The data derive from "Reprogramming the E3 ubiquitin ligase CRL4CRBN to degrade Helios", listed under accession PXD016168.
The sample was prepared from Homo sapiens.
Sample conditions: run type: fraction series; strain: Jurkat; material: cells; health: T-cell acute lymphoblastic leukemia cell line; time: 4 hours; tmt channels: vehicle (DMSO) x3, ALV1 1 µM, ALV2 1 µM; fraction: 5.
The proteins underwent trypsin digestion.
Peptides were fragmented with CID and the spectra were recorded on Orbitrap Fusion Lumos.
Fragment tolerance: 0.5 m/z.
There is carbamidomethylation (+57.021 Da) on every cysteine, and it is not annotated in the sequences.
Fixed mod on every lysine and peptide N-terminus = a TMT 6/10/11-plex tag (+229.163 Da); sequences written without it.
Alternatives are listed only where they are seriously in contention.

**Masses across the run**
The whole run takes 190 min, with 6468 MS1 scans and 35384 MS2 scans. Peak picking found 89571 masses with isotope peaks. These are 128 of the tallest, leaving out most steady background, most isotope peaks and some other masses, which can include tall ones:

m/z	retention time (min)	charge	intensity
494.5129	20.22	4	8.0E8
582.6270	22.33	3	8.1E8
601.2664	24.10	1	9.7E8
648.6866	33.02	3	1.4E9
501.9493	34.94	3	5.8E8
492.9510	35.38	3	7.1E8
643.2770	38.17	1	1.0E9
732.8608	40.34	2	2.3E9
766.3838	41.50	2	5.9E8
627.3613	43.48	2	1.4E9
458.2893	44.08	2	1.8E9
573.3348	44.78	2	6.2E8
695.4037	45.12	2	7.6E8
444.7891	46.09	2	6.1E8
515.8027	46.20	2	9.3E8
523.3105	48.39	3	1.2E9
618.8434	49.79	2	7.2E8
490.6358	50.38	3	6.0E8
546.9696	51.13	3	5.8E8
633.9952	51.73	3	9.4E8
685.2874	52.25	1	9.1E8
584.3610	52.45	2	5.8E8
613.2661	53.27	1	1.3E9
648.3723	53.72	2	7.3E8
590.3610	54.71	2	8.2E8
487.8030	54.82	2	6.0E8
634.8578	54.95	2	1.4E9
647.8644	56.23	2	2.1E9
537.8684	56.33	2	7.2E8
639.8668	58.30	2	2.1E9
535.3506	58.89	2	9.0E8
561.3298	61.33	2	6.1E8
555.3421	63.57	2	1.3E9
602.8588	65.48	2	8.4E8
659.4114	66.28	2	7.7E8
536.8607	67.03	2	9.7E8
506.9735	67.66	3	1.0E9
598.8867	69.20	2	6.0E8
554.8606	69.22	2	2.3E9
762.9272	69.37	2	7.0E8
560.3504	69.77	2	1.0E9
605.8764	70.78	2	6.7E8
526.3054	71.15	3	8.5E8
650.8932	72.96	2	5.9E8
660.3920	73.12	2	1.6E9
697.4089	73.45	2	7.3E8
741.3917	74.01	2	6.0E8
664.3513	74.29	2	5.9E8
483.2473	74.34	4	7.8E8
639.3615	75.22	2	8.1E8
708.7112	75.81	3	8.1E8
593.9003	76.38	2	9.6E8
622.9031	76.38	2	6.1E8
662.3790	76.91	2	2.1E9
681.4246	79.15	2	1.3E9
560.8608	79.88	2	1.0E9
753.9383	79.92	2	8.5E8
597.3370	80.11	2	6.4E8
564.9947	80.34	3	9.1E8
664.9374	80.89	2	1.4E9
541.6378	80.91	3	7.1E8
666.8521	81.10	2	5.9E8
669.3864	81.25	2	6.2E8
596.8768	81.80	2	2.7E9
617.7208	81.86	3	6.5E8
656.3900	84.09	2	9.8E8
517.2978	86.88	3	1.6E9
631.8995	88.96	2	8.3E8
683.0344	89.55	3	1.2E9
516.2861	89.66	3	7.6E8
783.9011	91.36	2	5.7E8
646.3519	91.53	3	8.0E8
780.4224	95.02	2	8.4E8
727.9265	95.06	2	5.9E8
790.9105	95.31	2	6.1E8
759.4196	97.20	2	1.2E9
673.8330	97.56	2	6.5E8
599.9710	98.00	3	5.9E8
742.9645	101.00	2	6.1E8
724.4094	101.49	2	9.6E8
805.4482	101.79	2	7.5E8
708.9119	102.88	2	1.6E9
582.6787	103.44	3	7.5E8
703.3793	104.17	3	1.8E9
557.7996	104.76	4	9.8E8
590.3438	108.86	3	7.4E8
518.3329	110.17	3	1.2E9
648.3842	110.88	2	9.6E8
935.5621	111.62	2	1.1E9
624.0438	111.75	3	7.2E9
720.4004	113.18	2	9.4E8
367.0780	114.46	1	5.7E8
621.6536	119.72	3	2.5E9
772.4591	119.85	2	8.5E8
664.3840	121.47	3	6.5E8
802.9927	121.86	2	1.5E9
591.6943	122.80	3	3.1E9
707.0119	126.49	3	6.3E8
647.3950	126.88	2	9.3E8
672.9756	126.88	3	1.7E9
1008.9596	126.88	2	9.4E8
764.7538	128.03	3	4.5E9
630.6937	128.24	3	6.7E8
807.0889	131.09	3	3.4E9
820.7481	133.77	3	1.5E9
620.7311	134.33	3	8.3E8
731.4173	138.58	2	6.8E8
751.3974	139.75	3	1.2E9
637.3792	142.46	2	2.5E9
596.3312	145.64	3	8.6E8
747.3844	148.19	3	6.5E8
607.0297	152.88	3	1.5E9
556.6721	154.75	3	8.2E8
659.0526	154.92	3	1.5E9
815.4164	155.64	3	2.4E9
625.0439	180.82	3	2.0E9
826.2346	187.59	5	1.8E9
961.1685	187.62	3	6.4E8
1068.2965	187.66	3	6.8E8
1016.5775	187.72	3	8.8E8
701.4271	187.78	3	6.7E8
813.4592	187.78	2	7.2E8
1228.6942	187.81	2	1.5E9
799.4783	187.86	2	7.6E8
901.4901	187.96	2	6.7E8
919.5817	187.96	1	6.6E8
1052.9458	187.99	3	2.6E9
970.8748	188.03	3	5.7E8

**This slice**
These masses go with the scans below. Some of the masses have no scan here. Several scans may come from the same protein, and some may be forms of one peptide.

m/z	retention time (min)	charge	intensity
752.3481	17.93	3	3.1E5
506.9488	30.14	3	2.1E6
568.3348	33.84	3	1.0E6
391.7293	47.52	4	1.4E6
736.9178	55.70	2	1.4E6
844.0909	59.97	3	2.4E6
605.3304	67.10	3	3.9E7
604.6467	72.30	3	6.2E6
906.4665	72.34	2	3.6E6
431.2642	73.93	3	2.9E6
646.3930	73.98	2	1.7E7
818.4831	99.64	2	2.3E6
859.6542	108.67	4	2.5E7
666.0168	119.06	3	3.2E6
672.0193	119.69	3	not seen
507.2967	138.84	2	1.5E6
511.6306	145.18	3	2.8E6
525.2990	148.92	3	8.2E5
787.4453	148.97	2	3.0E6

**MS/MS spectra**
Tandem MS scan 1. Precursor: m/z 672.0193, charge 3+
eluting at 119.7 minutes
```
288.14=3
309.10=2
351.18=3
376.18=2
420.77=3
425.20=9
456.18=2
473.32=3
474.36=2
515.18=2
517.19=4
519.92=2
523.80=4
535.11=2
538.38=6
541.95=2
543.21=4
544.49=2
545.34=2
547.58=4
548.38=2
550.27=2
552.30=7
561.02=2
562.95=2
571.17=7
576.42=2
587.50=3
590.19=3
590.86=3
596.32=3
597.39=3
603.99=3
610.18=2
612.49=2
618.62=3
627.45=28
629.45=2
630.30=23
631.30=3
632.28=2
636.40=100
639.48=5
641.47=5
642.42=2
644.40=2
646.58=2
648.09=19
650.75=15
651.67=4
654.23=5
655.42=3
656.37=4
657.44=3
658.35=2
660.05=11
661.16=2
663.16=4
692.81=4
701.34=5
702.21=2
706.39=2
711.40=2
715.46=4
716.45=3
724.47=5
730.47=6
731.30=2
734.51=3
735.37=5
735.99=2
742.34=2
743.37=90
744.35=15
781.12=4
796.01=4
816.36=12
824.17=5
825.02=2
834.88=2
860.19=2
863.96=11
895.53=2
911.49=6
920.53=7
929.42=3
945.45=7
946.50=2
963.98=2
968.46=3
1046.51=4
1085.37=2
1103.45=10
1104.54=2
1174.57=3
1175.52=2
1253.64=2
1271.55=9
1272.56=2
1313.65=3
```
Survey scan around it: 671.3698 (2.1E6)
What it could be:
1. GDDLLPAGTEDYIHIR (confidence 0.99)
Source protein: Eukaryotic translation initiation factor 1 (EIF1, P41567) (or a close relative)
Fragment matches:
m/z 288.14: y2
m/z 425.20: y3
m/z 538.38: y4
m/z 701.34: y5
m/z 816.36: y6
m/z 945.45: y7
m/z 1046.51: y8
m/z 523.80: y8++
m/z 1103.45: y9
m/z 552.30: y9++
m/z 1174.57: y10
m/z 1271.55: y11
m/z 636.40: y11++
m/z 692.81: y12++
m/z 517.19: b3
m/z 630.30: b4
m/z 743.37: b5
m/z 911.49: b7
m/z 968.46: b8
m/z 1313.65: b11
m/z 863.96: b14++
m/z 920.53: b15++
m/z 627.45: y11-H2O++
m/z 631.30: b4 M+1
m/z 702.21: y5 M+1
m/z 744.35: b5 M+1
m/z 946.50: y7 M+1
m/z 1104.54: y9 M+1
m/z 1175.52: y10 M+1
m/z 1272.56: y11 M+1

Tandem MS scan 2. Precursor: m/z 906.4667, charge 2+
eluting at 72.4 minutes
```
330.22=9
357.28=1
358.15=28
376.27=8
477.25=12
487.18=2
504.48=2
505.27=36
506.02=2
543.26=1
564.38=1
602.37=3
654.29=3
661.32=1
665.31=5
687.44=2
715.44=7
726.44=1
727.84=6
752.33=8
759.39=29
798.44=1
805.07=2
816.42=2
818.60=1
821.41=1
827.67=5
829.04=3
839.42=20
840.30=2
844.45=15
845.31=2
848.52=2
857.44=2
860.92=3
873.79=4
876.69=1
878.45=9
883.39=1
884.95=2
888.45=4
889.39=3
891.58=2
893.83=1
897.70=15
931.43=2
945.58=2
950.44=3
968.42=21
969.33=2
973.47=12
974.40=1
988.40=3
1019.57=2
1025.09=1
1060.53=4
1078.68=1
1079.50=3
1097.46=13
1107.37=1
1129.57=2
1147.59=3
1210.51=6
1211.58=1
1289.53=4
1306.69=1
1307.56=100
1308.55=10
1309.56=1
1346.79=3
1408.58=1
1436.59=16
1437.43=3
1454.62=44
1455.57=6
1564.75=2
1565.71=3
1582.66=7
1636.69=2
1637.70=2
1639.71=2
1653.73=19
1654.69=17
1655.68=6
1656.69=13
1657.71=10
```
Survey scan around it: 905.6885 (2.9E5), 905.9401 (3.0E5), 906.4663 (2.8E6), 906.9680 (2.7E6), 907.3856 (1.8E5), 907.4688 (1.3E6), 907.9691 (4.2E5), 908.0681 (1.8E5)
What it could be:
1. QFPLEESSCEK (confidence 0.99)
Source protein: F-box only protein 38 (FBXO38, Q6PIJ6)
Fragment matches:
m/z 376.27: y1
m/z 665.31: y3
m/z 752.33: y4
m/z 839.42: y5
m/z 968.42: y6
m/z 1097.46: y7
m/z 1210.51: y8
m/z 1307.56: y9
m/z 654.29: y9++
m/z 1454.62: y10
m/z 727.84: y10++
m/z 358.15: b1
m/z 602.37: b3
m/z 715.44: b4
m/z 844.45: b5
m/z 973.47: b6
m/z 1060.53: b7
m/z 1147.59: b8
m/z 1436.59: b10
m/z 950.44: y6-H2O
m/z 1079.50: y7-H2O
m/z 1129.57: b8-H2O
m/z 330.22: a1
m/z 477.25: a2
m/z 687.44: a4
m/z 816.42: a5
m/z 945.58: a6
m/z 505.27: y2 or b2
m/z 897.70: prec-H2O++
m/z 840.30: y5 M+1
m/z 845.31: b5 M+1
m/z 969.33: y6 M+1
m/z 974.40: b6 M+1
m/z 1211.58: y8 M+1
m/z 1308.55: y9 M+1
m/z 1437.43: b10 M+1
m/z 1455.57: y10 M+1

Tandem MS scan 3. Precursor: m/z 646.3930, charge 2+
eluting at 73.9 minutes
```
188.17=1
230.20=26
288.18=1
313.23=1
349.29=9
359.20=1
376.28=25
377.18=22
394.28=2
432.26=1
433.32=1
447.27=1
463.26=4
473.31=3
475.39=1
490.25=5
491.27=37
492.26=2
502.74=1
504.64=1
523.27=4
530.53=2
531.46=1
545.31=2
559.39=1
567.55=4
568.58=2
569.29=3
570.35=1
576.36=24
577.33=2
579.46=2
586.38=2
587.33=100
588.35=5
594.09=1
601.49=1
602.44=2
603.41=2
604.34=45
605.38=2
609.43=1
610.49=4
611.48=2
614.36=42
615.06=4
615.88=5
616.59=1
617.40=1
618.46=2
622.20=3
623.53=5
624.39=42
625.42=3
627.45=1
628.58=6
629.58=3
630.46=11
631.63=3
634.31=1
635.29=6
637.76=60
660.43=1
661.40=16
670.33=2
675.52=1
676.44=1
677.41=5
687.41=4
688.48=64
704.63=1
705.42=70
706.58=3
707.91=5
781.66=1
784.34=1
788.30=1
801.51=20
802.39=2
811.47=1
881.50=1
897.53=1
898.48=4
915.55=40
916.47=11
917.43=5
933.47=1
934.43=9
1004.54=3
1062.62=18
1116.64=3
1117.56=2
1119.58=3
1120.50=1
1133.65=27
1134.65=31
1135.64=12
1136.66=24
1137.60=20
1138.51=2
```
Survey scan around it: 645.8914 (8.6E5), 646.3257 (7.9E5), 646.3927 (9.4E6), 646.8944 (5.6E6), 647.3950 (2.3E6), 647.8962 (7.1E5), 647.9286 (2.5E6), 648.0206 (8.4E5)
What it could be:
1. FNITPNK (confidence 0.99)
Source protein: Nuclear receptor coactivator 7 (NCOA7, Q8NI08)
Fragment matches:
m/z 376.28: y1
m/z 490.25: y2
m/z 587.33: y3
m/z 688.48: y4
m/z 801.51: y5
m/z 915.55: y6
m/z 491.27: b2
m/z 604.34: b3
m/z 705.42: b4
m/z 569.29: y3-H2O
m/z 670.33: y4-H2O
m/z 586.38: b3-H2O
m/z 687.41: b4-H2O
m/z 349.29: a1
m/z 463.26: a2
m/z 576.36: a3
m/z 677.41: a4
m/z 637.76: prec-H2O++
m/z 492.26: b2 M+1
m/z 588.35: y3 M+1
m/z 605.38: b3 M+1
m/z 706.58: b4 M+1

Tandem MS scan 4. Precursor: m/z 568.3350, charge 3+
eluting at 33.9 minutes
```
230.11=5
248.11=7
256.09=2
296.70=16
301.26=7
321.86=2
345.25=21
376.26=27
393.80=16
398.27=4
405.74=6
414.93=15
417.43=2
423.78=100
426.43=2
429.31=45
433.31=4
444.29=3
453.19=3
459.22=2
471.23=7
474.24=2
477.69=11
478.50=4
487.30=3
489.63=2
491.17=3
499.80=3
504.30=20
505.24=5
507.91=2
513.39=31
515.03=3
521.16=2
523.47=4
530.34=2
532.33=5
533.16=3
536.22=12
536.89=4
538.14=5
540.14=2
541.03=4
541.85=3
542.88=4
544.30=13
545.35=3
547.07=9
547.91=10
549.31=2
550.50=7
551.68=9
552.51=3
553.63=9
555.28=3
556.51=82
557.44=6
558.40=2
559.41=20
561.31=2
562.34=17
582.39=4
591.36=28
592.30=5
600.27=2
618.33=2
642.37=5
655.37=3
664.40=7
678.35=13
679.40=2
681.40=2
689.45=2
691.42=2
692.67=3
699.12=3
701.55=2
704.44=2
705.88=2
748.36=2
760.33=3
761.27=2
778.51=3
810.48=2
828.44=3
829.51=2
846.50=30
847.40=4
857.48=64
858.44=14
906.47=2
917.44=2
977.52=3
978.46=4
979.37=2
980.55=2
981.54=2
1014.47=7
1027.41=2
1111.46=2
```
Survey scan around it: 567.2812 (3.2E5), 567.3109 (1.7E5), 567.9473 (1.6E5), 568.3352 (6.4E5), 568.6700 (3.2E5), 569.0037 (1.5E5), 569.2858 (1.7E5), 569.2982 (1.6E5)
What it could be:
1. APPPPPAPASSQK (confidence 0.99)
Source protein: Ataxin-7-like protein 2 (ATXN7L2, Q5T6C5)
Fragment matches:
m/z 376.26: y1
m/z 504.30: y2
m/z 591.36: y3
m/z 678.35: y4
m/z 846.50: y6
m/z 423.78: y6++
m/z 917.44: y7
m/z 459.22: y7++
m/z 1014.47: y8
m/z 556.51: y9++
m/z 301.26: b1
m/z 398.27: b2
m/z 689.45: b5
m/z 345.25: b5++
m/z 393.80: b6++
m/z 857.48: b7
m/z 429.31: b7++
m/z 477.69: b8++
m/z 513.39: b9++
m/z 487.30: y2-NH3
m/z 414.93: y6-H2O++
m/z 547.91: b10-H2O++ or y9-NH3++
m/z 562.34: prec-H2O+++
m/z 505.24: y2 M+1
m/z 679.40: y4 M+1
m/z 847.40: y6 M+1
m/z 858.44: b7 M+1

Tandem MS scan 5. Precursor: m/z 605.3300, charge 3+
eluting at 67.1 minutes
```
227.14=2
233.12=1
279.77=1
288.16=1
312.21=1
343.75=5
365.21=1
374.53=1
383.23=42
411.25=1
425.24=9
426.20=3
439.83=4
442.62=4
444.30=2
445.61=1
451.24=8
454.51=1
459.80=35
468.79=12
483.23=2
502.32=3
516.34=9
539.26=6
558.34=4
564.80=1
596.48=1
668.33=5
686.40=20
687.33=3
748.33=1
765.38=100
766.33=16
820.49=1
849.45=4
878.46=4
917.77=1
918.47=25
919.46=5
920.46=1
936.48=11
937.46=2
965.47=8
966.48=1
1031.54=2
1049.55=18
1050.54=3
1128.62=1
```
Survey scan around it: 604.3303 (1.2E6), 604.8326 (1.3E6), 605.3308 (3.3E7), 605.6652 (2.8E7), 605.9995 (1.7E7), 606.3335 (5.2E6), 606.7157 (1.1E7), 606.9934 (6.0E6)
What it could be:
1. TLNQYSIPEINHR (confidence 0.99)
Source protein: Carbohydrate sulfotransferase 11 (CHST11, Q9NPF2)
Fragment matches:
m/z 539.26: y4
m/z 765.38: y6
m/z 383.23: y6++
m/z 878.46: y7
m/z 439.83: y7++
m/z 965.47: y8
m/z 483.23: y8++
m/z 444.30: b2
m/z 558.34: b3
m/z 686.40: b4
m/z 343.75: b4++
m/z 849.45: b5
m/z 425.24: b5++
m/z 936.48: b6
m/z 468.79: b6++
m/z 1049.55: b7
m/z 918.47: b6-H2O
m/z 459.80: b6-H2O++
m/z 516.34: b7-H2O++
m/z 687.33: b4 M+1
m/z 766.33: y6 M+1
m/z 937.46: b6 M+1
m/z 966.48: y8 M+1
m/z 1050.54: b7 M+1

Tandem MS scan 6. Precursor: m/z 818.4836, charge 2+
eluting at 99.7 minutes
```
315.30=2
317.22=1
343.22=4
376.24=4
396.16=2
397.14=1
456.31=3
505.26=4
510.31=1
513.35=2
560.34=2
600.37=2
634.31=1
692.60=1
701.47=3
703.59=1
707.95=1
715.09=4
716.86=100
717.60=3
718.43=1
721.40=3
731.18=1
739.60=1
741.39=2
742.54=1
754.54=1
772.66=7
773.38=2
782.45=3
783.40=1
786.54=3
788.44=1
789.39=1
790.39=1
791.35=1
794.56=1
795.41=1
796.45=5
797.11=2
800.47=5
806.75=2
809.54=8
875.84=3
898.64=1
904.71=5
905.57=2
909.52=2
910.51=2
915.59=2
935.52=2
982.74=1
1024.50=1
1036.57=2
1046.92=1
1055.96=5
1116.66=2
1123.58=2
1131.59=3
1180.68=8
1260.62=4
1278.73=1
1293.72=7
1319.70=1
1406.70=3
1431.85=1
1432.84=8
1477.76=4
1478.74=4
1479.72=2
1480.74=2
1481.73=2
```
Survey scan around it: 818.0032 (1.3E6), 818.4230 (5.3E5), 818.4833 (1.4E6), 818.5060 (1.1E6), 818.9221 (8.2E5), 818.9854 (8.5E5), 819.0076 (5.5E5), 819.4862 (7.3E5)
What it could be:
1. LLGSTLTSEEK (confidence 0.99)
Source protein: Actin-related protein 5 (ACTR5, Q9H9F9)
Fragment matches:
m/z 376.24: y1
m/z 505.26: y2
m/z 721.40: y4
m/z 935.52: y6
m/z 1036.57: y7
m/z 1180.68: y9
m/z 1293.72: y10
m/z 343.22: b1
m/z 456.31: b2
m/z 701.47: b5
m/z 915.59: b7
m/z 1131.59: b9
m/z 1260.62: b10
m/z 796.45: b6-H2O
m/z 315.30: a1
m/z 786.54: a6
m/z 809.54: prec-H2O++

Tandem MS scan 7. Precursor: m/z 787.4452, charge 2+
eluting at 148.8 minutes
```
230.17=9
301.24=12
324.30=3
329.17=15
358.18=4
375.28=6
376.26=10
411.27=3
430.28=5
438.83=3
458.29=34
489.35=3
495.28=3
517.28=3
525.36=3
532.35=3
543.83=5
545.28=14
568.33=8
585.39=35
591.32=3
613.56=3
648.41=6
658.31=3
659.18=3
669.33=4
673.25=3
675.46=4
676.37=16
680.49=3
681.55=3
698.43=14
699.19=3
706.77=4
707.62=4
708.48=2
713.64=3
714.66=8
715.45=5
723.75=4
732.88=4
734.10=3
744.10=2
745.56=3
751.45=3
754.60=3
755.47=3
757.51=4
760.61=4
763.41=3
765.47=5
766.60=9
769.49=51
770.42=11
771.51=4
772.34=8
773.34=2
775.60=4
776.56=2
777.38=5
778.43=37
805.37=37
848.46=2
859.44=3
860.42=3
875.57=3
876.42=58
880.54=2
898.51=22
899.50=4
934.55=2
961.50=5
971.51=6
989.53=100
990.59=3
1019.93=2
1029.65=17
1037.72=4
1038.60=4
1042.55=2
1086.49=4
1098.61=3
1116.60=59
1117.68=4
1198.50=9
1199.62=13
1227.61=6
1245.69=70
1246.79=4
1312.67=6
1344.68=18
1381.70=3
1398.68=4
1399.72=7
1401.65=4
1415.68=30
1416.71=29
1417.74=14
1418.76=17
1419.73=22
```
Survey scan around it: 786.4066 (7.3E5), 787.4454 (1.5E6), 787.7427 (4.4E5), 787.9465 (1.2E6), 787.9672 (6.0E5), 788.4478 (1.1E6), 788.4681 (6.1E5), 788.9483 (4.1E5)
What it could be:
1. VESMEALPILSR (confidence 0.99)
Source protein: Calmodulin-regulated spectrin-associated protein 1 (CAMSAP1, Q5T5Y3)
Fragment matches:
m/z 375.28: y3
m/z 585.39: y5
m/z 698.43: y6
m/z 769.49: y7
m/z 898.51: y8
m/z 1029.65: y9
m/z 1116.60: y10
m/z 1245.69: y11
m/z 329.17: b1
m/z 458.29: b2
m/z 545.28: b3
m/z 676.37: b4
m/z 805.37: b5
m/z 876.42: b6
m/z 989.53: b7
m/z 1086.49: b8
m/z 1199.62: b9
m/z 1312.67: b10
m/z 1399.72: b11
m/z 358.18: y3-NH3
m/z 568.33: y5-NH3
m/z 680.49: y6-H2O
m/z 751.45: y7-H2O
m/z 376.26: y7-H2O++
m/z 880.54: y8-H2O
m/z 1098.61: y10-H2O
m/z 1227.61: y11-H2O
m/z 658.31: b4-H2O
m/z 971.51: b7-H2O
m/z 1381.70: b11-H2O
m/z 301.24: a1
m/z 430.28: a2
m/z 517.28: a3
m/z 648.41: a4
m/z 777.38: a5
m/z 848.46: a6
m/z 961.50: a7
m/z 778.43: prec-H2O++
m/z 770.42: y7 M+1
m/z 899.50: y8 M+1
m/z 990.59: b7 M+1
m/z 1117.68: y10 M+1
m/z 1246.79: y11 M+1

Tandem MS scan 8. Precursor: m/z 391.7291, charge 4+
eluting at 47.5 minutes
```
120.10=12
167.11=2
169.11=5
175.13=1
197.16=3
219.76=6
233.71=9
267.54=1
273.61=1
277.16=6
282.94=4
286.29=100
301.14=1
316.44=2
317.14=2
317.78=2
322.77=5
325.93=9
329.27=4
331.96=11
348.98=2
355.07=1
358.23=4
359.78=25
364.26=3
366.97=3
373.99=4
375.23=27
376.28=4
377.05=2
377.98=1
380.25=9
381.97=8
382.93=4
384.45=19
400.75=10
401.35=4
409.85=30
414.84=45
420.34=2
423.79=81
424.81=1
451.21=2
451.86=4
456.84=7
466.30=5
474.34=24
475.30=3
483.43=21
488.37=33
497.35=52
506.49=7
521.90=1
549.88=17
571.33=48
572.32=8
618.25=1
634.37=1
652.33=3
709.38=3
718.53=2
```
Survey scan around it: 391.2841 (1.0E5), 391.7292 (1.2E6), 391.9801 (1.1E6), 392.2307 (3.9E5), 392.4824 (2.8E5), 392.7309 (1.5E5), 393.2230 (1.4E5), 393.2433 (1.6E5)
What it could be:
1. VHSVGHFPVSIR (confidence 0.99)
Source protein: SLAIN motif-containing protein 1 (SLAIN1, Q8ND83)
Fragment matches:
m/z 375.23: y3
m/z 474.34: y4
m/z 571.33: y5
m/z 359.78: y6++
m/z 456.84: y8++
m/z 506.49: y9++
m/z 549.88: y10++
m/z 329.27: b1
m/z 466.30: b2
m/z 233.71: b2++
m/z 652.33: b4
m/z 709.38: b5
m/z 423.79: b6++
m/z 497.35: b7++
m/z 414.84: b6-H2O++
m/z 488.37: b7-H2O++
m/z 286.29: y5++ or y7+++
m/z 331.96: b7+++ or y9-H2O+++
m/z 120.10: F immonium
m/z 376.28: y3 M+1
m/z 475.30: y4 M+1
m/z 572.32: y5 M+1

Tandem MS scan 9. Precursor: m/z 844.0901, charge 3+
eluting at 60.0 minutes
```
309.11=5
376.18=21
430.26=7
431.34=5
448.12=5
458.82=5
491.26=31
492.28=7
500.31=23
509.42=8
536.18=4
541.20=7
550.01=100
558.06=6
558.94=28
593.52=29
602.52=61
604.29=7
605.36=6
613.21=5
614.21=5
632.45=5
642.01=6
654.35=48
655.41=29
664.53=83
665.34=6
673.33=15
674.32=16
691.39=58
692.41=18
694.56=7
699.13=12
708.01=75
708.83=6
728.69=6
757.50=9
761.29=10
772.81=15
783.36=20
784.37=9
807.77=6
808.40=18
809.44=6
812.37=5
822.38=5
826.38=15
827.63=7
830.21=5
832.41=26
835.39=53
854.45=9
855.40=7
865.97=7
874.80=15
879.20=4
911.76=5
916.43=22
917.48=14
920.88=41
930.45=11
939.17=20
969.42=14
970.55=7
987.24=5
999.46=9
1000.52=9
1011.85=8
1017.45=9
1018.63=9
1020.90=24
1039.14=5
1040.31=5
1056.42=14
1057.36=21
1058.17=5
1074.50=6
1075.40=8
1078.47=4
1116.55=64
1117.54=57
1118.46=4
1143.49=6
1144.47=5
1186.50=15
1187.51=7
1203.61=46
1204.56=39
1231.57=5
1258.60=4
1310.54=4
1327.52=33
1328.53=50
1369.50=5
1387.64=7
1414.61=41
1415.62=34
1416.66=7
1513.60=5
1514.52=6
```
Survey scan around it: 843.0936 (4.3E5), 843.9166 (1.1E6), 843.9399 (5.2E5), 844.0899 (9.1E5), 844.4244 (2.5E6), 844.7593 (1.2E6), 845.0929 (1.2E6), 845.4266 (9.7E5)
What it could be:
1. LSSSSPGATVSPSSSDAEYDK (confidence 0.99)
Source protein: Nuclear receptor coactivator 7 (NCOA7, Q8NI08)
Fragment matches:
m/z 376.18: y1
m/z 491.26: y2
m/z 654.35: y3
m/z 783.36: y4
m/z 854.45: y5
m/z 969.42: y6
m/z 1056.42: y7
m/z 1143.49: y8
m/z 1327.52: y10
m/z 664.53: y10++
m/z 1414.61: y11
m/z 708.01: y11++
m/z 1513.60: y12
m/z 757.50: y12++
m/z 807.77: y13++
m/z 920.88: y16++
m/z 430.26: b2
m/z 604.29: b4
m/z 691.39: b5
m/z 916.43: b8
m/z 1017.45: b9
m/z 1116.55: b10
m/z 558.94: b10++
m/z 1203.61: b11
m/z 602.52: b11++
m/z 1387.64: b13
m/z 874.80: b17++
m/z 939.17: b18++
m/z 1020.90: b19++
m/z 1310.54: y10-NH3
m/z 673.33: b5-H2O
m/z 674.32: b5-NH3
m/z 999.46: b9-H2O
m/z 550.01: b10-H2O++
m/z 593.52: b11-H2O++
m/z 772.81: b15-H2O++ or b15-NH3++
m/z 492.28: y2 M+1
m/z 692.41: b5 M+1
m/z 784.37: y4 M+1
m/z 917.48: b8 M+1
m/z 970.55: y6 M+1
m/z 1144.47: y8 M+1
m/z 1204.56: b11 M+1
m/z 1415.62: y11 M+1

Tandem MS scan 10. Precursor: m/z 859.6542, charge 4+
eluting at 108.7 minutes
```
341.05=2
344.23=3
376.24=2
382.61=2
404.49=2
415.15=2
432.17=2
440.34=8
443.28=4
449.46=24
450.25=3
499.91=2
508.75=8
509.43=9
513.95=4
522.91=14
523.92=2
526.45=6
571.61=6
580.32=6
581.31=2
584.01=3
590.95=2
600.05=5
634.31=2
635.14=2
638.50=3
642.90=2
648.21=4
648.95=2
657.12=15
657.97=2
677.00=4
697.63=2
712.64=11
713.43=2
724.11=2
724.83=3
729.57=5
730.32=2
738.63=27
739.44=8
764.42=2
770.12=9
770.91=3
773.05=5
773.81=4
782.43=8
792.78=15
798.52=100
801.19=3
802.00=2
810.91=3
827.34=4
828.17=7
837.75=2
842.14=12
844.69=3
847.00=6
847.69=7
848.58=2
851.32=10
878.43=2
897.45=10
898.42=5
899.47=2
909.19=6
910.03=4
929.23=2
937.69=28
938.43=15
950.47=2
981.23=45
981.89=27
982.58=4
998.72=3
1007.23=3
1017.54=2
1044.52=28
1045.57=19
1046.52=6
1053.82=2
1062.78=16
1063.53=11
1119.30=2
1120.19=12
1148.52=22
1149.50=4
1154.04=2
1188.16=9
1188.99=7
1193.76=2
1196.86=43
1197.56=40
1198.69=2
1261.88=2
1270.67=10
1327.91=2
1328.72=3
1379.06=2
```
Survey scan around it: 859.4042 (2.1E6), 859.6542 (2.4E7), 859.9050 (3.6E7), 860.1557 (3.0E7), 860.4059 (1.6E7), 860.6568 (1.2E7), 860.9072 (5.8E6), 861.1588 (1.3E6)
What it could be:
1. NVHTTDFPGNYSGYDDAWDQDRFEK (confidence 0.99)
Source protein: DNA-directed RNA polymerases I and III subunit RPAC1 (POLR1C, O15160)
Fragment matches:
m/z 712.64: y9++
m/z 770.12: y10++
m/z 909.19: y12++
m/z 937.69: y13++
m/z 981.23: y14++
m/z 1062.78: y15++
m/z 1196.86: y18++
m/z 798.52: y18+++
m/z 344.23: b1
m/z 443.28: b2
m/z 580.32: b3
m/z 782.43: b5
m/z 897.45: b6
m/z 449.46: b6++
m/z 1044.52: b7
m/z 522.91: b7++
m/z 657.12: b10++
m/z 738.63: b11++
m/z 764.42: b5-H2O
m/z 581.31: b3 M+1
m/z 898.42: b6 M+1
m/z 1045.57: b7 M+1

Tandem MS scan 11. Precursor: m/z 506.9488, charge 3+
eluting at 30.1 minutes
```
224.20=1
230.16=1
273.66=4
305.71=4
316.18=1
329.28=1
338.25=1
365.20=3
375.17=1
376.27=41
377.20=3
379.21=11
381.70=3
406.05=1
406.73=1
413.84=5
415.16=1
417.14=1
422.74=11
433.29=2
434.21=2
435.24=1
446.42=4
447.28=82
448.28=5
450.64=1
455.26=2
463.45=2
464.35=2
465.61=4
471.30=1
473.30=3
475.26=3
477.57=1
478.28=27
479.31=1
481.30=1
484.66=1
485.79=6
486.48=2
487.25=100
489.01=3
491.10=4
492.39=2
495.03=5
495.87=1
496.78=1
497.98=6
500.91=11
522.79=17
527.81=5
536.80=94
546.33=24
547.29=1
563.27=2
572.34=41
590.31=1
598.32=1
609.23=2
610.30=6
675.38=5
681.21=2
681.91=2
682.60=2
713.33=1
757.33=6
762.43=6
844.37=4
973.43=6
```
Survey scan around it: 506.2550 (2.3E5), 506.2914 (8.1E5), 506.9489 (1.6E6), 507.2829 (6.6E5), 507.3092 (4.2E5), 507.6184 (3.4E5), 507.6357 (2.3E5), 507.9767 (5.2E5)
What it could be:
1. HNEFSEVAK (confidence 0.99)
Source protein: F-box only protein 5 (FBXO5, Q9UKT4)
Fragment matches:
m/z 376.27: y1
m/z 447.28: y2
m/z 546.33: y3
m/z 273.66: y3++
m/z 675.38: y4
m/z 762.43: y5
m/z 381.70: y5++
m/z 610.30: b3
m/z 305.71: b3++
m/z 757.33: b4
m/z 379.21: b4++
m/z 844.37: b5
m/z 422.74: b5++
m/z 973.43: b6
m/z 487.25: b6++
m/z 536.80: b7++
m/z 572.34: b8++
m/z 478.28: b6-H2O++
m/z 527.81: b7-H2O++
m/z 500.91: prec-H2O+++
m/z 377.20: y1 M+1
m/z 448.28: y2 M+1
m/z 547.29: y3 M+1

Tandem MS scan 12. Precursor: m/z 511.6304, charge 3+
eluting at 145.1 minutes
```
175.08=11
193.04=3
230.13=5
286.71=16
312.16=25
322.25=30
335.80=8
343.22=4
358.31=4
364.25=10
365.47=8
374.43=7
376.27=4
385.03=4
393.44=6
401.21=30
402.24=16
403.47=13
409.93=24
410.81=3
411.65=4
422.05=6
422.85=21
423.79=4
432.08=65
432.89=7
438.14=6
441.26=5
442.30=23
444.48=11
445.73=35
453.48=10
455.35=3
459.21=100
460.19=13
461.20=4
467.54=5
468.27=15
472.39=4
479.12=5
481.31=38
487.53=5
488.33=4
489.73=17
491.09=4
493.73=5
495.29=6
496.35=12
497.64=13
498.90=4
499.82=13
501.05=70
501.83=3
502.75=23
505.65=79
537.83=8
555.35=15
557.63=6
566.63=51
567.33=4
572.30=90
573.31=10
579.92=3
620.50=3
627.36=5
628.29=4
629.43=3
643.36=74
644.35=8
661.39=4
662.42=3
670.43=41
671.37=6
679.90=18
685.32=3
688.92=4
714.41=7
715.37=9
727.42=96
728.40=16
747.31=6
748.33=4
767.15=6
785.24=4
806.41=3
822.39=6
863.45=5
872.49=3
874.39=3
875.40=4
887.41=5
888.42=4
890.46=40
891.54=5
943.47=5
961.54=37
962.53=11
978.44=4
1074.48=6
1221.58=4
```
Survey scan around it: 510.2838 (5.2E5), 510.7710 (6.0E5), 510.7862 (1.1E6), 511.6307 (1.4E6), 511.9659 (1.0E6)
What it could be:
1. IVIDGYALFHR (confidence 0.99)
Source protein: Single-strand DNA endonuclease ASTE1 (ASTE1, Q2TB18)
Fragment matches:
m/z 175.08: y1
m/z 312.16: y2
m/z 459.21: y3
m/z 230.13: y3++
m/z 572.30: y4
m/z 286.71: y4++
m/z 643.36: y5
m/z 322.25: y5++
m/z 806.41: y6
m/z 863.45: y7
m/z 432.08: y7++
m/z 978.44: y8
m/z 489.73: y8++
m/z 343.22: b1
m/z 442.30: b2
m/z 555.35: b3
m/z 670.43: b4
m/z 335.80: b4++
m/z 727.42: b5
m/z 364.25: b5++
m/z 890.46: b6
m/z 445.73: b6++
m/z 961.54: b7
m/z 481.31: b7++
m/z 679.90: b10++
m/z 441.26: y3-H2O
m/z 872.49: b6-H2O
m/z 505.65: prec-H2O+++
m/z 460.19: y3 M+1
m/z 573.31: y4 M+1
m/z 644.35: y5 M+1
m/z 671.37: b4 M+1
m/z 728.40: b5 M+1
m/z 891.54: b6 M+1
m/z 962.53: b7 M+1

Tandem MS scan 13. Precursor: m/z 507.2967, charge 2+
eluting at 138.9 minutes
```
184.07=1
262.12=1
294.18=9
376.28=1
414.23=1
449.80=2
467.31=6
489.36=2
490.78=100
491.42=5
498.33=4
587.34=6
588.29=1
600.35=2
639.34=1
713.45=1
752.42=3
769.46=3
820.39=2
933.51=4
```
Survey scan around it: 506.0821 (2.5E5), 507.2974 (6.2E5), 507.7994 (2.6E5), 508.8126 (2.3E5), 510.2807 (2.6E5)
What it could be: unassigned

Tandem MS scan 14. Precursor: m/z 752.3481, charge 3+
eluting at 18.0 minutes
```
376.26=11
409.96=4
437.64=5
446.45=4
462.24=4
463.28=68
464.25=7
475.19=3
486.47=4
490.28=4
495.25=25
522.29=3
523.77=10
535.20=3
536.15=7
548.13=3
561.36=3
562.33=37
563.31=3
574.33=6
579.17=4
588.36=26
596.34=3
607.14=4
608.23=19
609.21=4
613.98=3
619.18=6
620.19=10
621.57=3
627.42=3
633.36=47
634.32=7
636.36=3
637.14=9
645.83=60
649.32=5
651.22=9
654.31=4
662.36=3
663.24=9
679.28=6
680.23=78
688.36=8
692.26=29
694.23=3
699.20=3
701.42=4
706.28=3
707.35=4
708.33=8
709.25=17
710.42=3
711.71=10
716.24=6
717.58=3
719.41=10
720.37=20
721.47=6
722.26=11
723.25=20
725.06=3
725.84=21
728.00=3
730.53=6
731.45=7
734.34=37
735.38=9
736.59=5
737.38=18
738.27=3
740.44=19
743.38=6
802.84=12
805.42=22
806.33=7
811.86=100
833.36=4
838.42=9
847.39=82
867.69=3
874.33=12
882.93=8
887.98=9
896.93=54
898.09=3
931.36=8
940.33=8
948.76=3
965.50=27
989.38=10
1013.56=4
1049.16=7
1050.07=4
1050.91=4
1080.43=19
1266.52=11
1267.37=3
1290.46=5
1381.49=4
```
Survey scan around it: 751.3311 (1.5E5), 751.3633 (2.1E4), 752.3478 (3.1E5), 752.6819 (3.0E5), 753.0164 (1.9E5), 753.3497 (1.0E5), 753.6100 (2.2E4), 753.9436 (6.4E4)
What it could be:
1. EYSQHN(deam)GEDCGDAVSK (confidence 0.99)
Source protein: Calmodulin-regulated spectrin-associated protein 1 (CAMSAP1, Q5T5Y3)
Fragment matches:
m/z 376.26: y1
m/z 463.28: y2
m/z 562.33: y3
m/z 633.36: y4
m/z 805.42: y6
m/z 965.50: y7
m/z 1080.43: y8
m/z 1266.52: y10
m/z 1381.49: y11
m/z 522.29: b2
m/z 737.38: b4
m/z 874.33: b5
m/z 989.38: b6
m/z 495.25: b6++
m/z 523.77: b7++
m/z 588.36: b8++
m/z 1290.46: b9
m/z 645.83: b9++
m/z 725.84: b10++
m/z 811.86: b12++
m/z 847.39: b13++
m/z 896.93: b14++
m/z 719.41: b4-H2O
m/z 720.37: b4-NH3
m/z 802.84: b12-H2O++
m/z 838.42: b13-H2O++
m/z 887.98: b14-H2O++
m/z 931.36: b15-H2O++
m/z 464.25: y2 M+1
m/z 563.31: y3 M+1
m/z 634.32: y4 M+1
m/z 721.47: b4-NH3 M+1
m/z 738.27: b4 M+1
m/z 806.33: y6 M+1
m/z 1267.37: y10 M+1

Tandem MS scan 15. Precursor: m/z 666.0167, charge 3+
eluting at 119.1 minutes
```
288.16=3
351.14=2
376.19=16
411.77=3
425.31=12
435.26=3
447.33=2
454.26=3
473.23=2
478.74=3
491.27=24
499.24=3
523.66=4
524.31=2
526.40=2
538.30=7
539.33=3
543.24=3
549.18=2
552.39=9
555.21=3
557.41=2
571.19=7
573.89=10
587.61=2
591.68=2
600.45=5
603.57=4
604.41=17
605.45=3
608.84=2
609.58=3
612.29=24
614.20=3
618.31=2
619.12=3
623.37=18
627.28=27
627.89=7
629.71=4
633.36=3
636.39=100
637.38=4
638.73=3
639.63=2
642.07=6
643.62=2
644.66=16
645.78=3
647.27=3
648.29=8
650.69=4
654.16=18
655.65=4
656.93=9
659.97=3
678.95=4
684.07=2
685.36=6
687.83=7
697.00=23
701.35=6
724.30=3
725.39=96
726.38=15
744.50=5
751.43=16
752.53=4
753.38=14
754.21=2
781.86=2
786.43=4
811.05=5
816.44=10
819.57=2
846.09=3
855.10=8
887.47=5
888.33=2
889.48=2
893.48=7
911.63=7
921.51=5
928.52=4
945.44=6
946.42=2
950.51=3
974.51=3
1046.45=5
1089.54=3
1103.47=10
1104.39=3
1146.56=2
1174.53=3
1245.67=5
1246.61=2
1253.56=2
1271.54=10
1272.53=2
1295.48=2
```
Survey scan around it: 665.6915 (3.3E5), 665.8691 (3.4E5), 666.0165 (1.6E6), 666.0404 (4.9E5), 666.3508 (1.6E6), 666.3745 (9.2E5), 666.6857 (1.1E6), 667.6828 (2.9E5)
What it could be:
1. GD(-h2o)DLLPAGTEDYIHIR (confidence 0.45)
2. GDD(-h2o)LLPAGTEDYIHIR (confidence 0.45)
3. other (confidence 0.10)
Source protein: Eukaryotic translation initiation factor 1 (EIF1, P41567) (or a close relative)
Fragment matches (top candidate):
m/z 288.16: y2
m/z 425.31: y3
m/z 538.30: y4
m/z 701.35: y5
m/z 816.44: y6
m/z 945.44: y7
m/z 1046.45: y8
m/z 1103.47: y9
m/z 552.39: y9++
m/z 1174.53: y10
m/z 1271.54: y11
m/z 636.39: y11++
m/z 499.24: b3
m/z 612.29: b4
m/z 725.39: b5
m/z 893.48: b7
m/z 950.51: b8
m/z 855.10: b14++
m/z 627.28: y11-H2O++
m/z 539.33: y4 M+1
m/z 726.38: b5 M+1
m/z 946.42: y7 M+1
m/z 1104.39: y9 M+1
m/z 1272.53: y11 M+1

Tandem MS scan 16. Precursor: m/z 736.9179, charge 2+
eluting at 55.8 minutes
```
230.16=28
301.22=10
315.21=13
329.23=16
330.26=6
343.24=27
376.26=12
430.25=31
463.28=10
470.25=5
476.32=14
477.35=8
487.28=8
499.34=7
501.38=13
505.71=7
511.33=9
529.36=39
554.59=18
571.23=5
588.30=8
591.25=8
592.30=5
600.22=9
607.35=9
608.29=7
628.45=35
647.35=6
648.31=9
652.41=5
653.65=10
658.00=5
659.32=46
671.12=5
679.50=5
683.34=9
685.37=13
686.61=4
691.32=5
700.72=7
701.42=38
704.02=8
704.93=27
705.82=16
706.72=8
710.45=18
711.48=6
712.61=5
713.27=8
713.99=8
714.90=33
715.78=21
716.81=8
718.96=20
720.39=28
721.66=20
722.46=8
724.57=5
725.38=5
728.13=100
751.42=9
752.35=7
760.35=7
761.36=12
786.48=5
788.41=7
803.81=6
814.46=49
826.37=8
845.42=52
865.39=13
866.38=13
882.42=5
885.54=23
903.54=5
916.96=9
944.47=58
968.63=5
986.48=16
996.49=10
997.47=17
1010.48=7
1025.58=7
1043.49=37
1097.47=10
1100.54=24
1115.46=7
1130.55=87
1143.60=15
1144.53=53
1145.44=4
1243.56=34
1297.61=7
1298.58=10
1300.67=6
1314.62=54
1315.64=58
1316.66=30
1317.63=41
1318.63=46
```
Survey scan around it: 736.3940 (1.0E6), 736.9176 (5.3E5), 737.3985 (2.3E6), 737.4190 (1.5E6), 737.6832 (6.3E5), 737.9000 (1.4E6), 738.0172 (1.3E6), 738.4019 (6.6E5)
What it could be:
1. LSVVGEATGGPTR (confidence 0.99)
Source protein: Endothelial zinc finger protein induced by tumor necrosis factor alpha (ZNF71, Q9NQZ8)
Fragment matches:
m/z 487.28: y5
m/z 588.30: y6
m/z 659.32: y7
m/z 788.41: y8
m/z 845.42: y9
m/z 944.47: y10
m/z 1043.49: y11
m/z 1130.55: y12
m/z 343.24: b1
m/z 529.36: b3
m/z 628.45: b4
m/z 685.37: b5
m/z 814.46: b6
m/z 885.54: b7
m/z 986.48: b8
m/z 1100.54: b10
m/z 1298.58: b12
m/z 470.25: y5-NH3
m/z 571.23: y6-NH3
m/z 511.33: b3-H2O
m/z 968.63: b8-H2O
m/z 315.21: a1
m/z 501.38: a3
m/z 786.48: a6
m/z 430.25: y4 or b2
m/z 728.13: prec-H2O++

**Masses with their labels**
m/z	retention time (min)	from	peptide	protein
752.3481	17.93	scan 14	EYSQHN(deam)GEDCGDAVSK	CAMSAP1
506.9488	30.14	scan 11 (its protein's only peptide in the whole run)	HNEFSEVAK	FBXO5 (rests on one peptide)
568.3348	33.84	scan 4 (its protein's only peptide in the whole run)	APPPPPAPASSQK	ATXN7L2 (rests on one peptide)
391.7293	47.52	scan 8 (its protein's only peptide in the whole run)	VHSVGHFPVSIR	SLAIN1 (rests on one peptide)
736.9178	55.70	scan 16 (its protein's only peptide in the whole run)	LSVVGEATGGPTR	ZNF71 (rests on one peptide)
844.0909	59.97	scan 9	LSSSSPGATVSPSSSDAEYDK	NCOA7
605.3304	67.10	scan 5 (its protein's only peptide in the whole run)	TLNQYSIPEINHR	CHST11 (rests on one peptide)
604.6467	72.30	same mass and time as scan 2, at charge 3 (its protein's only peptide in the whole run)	QFPLEESSCEK	FBXO38 (rests on one peptide)
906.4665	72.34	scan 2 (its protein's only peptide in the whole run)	QFPLEESSCEK	FBXO38 (rests on one peptide)
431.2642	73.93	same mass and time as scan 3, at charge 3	FNITPNK	NCOA7
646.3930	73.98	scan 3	FNITPNK	NCOA7
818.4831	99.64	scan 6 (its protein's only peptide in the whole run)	LLGSTLTSEEK	ACTR5 (rests on one peptide)
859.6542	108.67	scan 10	NVHTTDFPGNYSGYDDAWDQDRFEK	POLR1C
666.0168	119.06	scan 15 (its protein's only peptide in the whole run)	GD(-h2o)DLLPAGTEDYIHIR (site uncertain)	EIF1 (or a close relative) (rests on one peptide)
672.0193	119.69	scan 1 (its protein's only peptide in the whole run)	GDDLLPAGTEDYIHIR	EIF1 (or a close relative) (rests on one peptide)
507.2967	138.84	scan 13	unlabelled	-
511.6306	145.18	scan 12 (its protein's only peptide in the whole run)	IVIDGYALFHR	ASTE1 (rests on one peptide)
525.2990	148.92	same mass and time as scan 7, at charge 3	VESMEALPILSR	CAMSAP1
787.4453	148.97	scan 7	VESMEALPILSR	CAMSAP1

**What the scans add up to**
- Scans 3 and 9: 2 peptides of Nuclear receptor coactivator 7 (NCOA7, Q8NI08). These scans cover residues 131-137 and 169-189 of its 942 residues.
- Scans 7 and 14: 2 peptides of Calmodulin-regulated spectrin-associated protein 1 (CAMSAP1, Q5T5Y3). These scans cover residues 938-953 and 1425-1436 of its 1602 residues.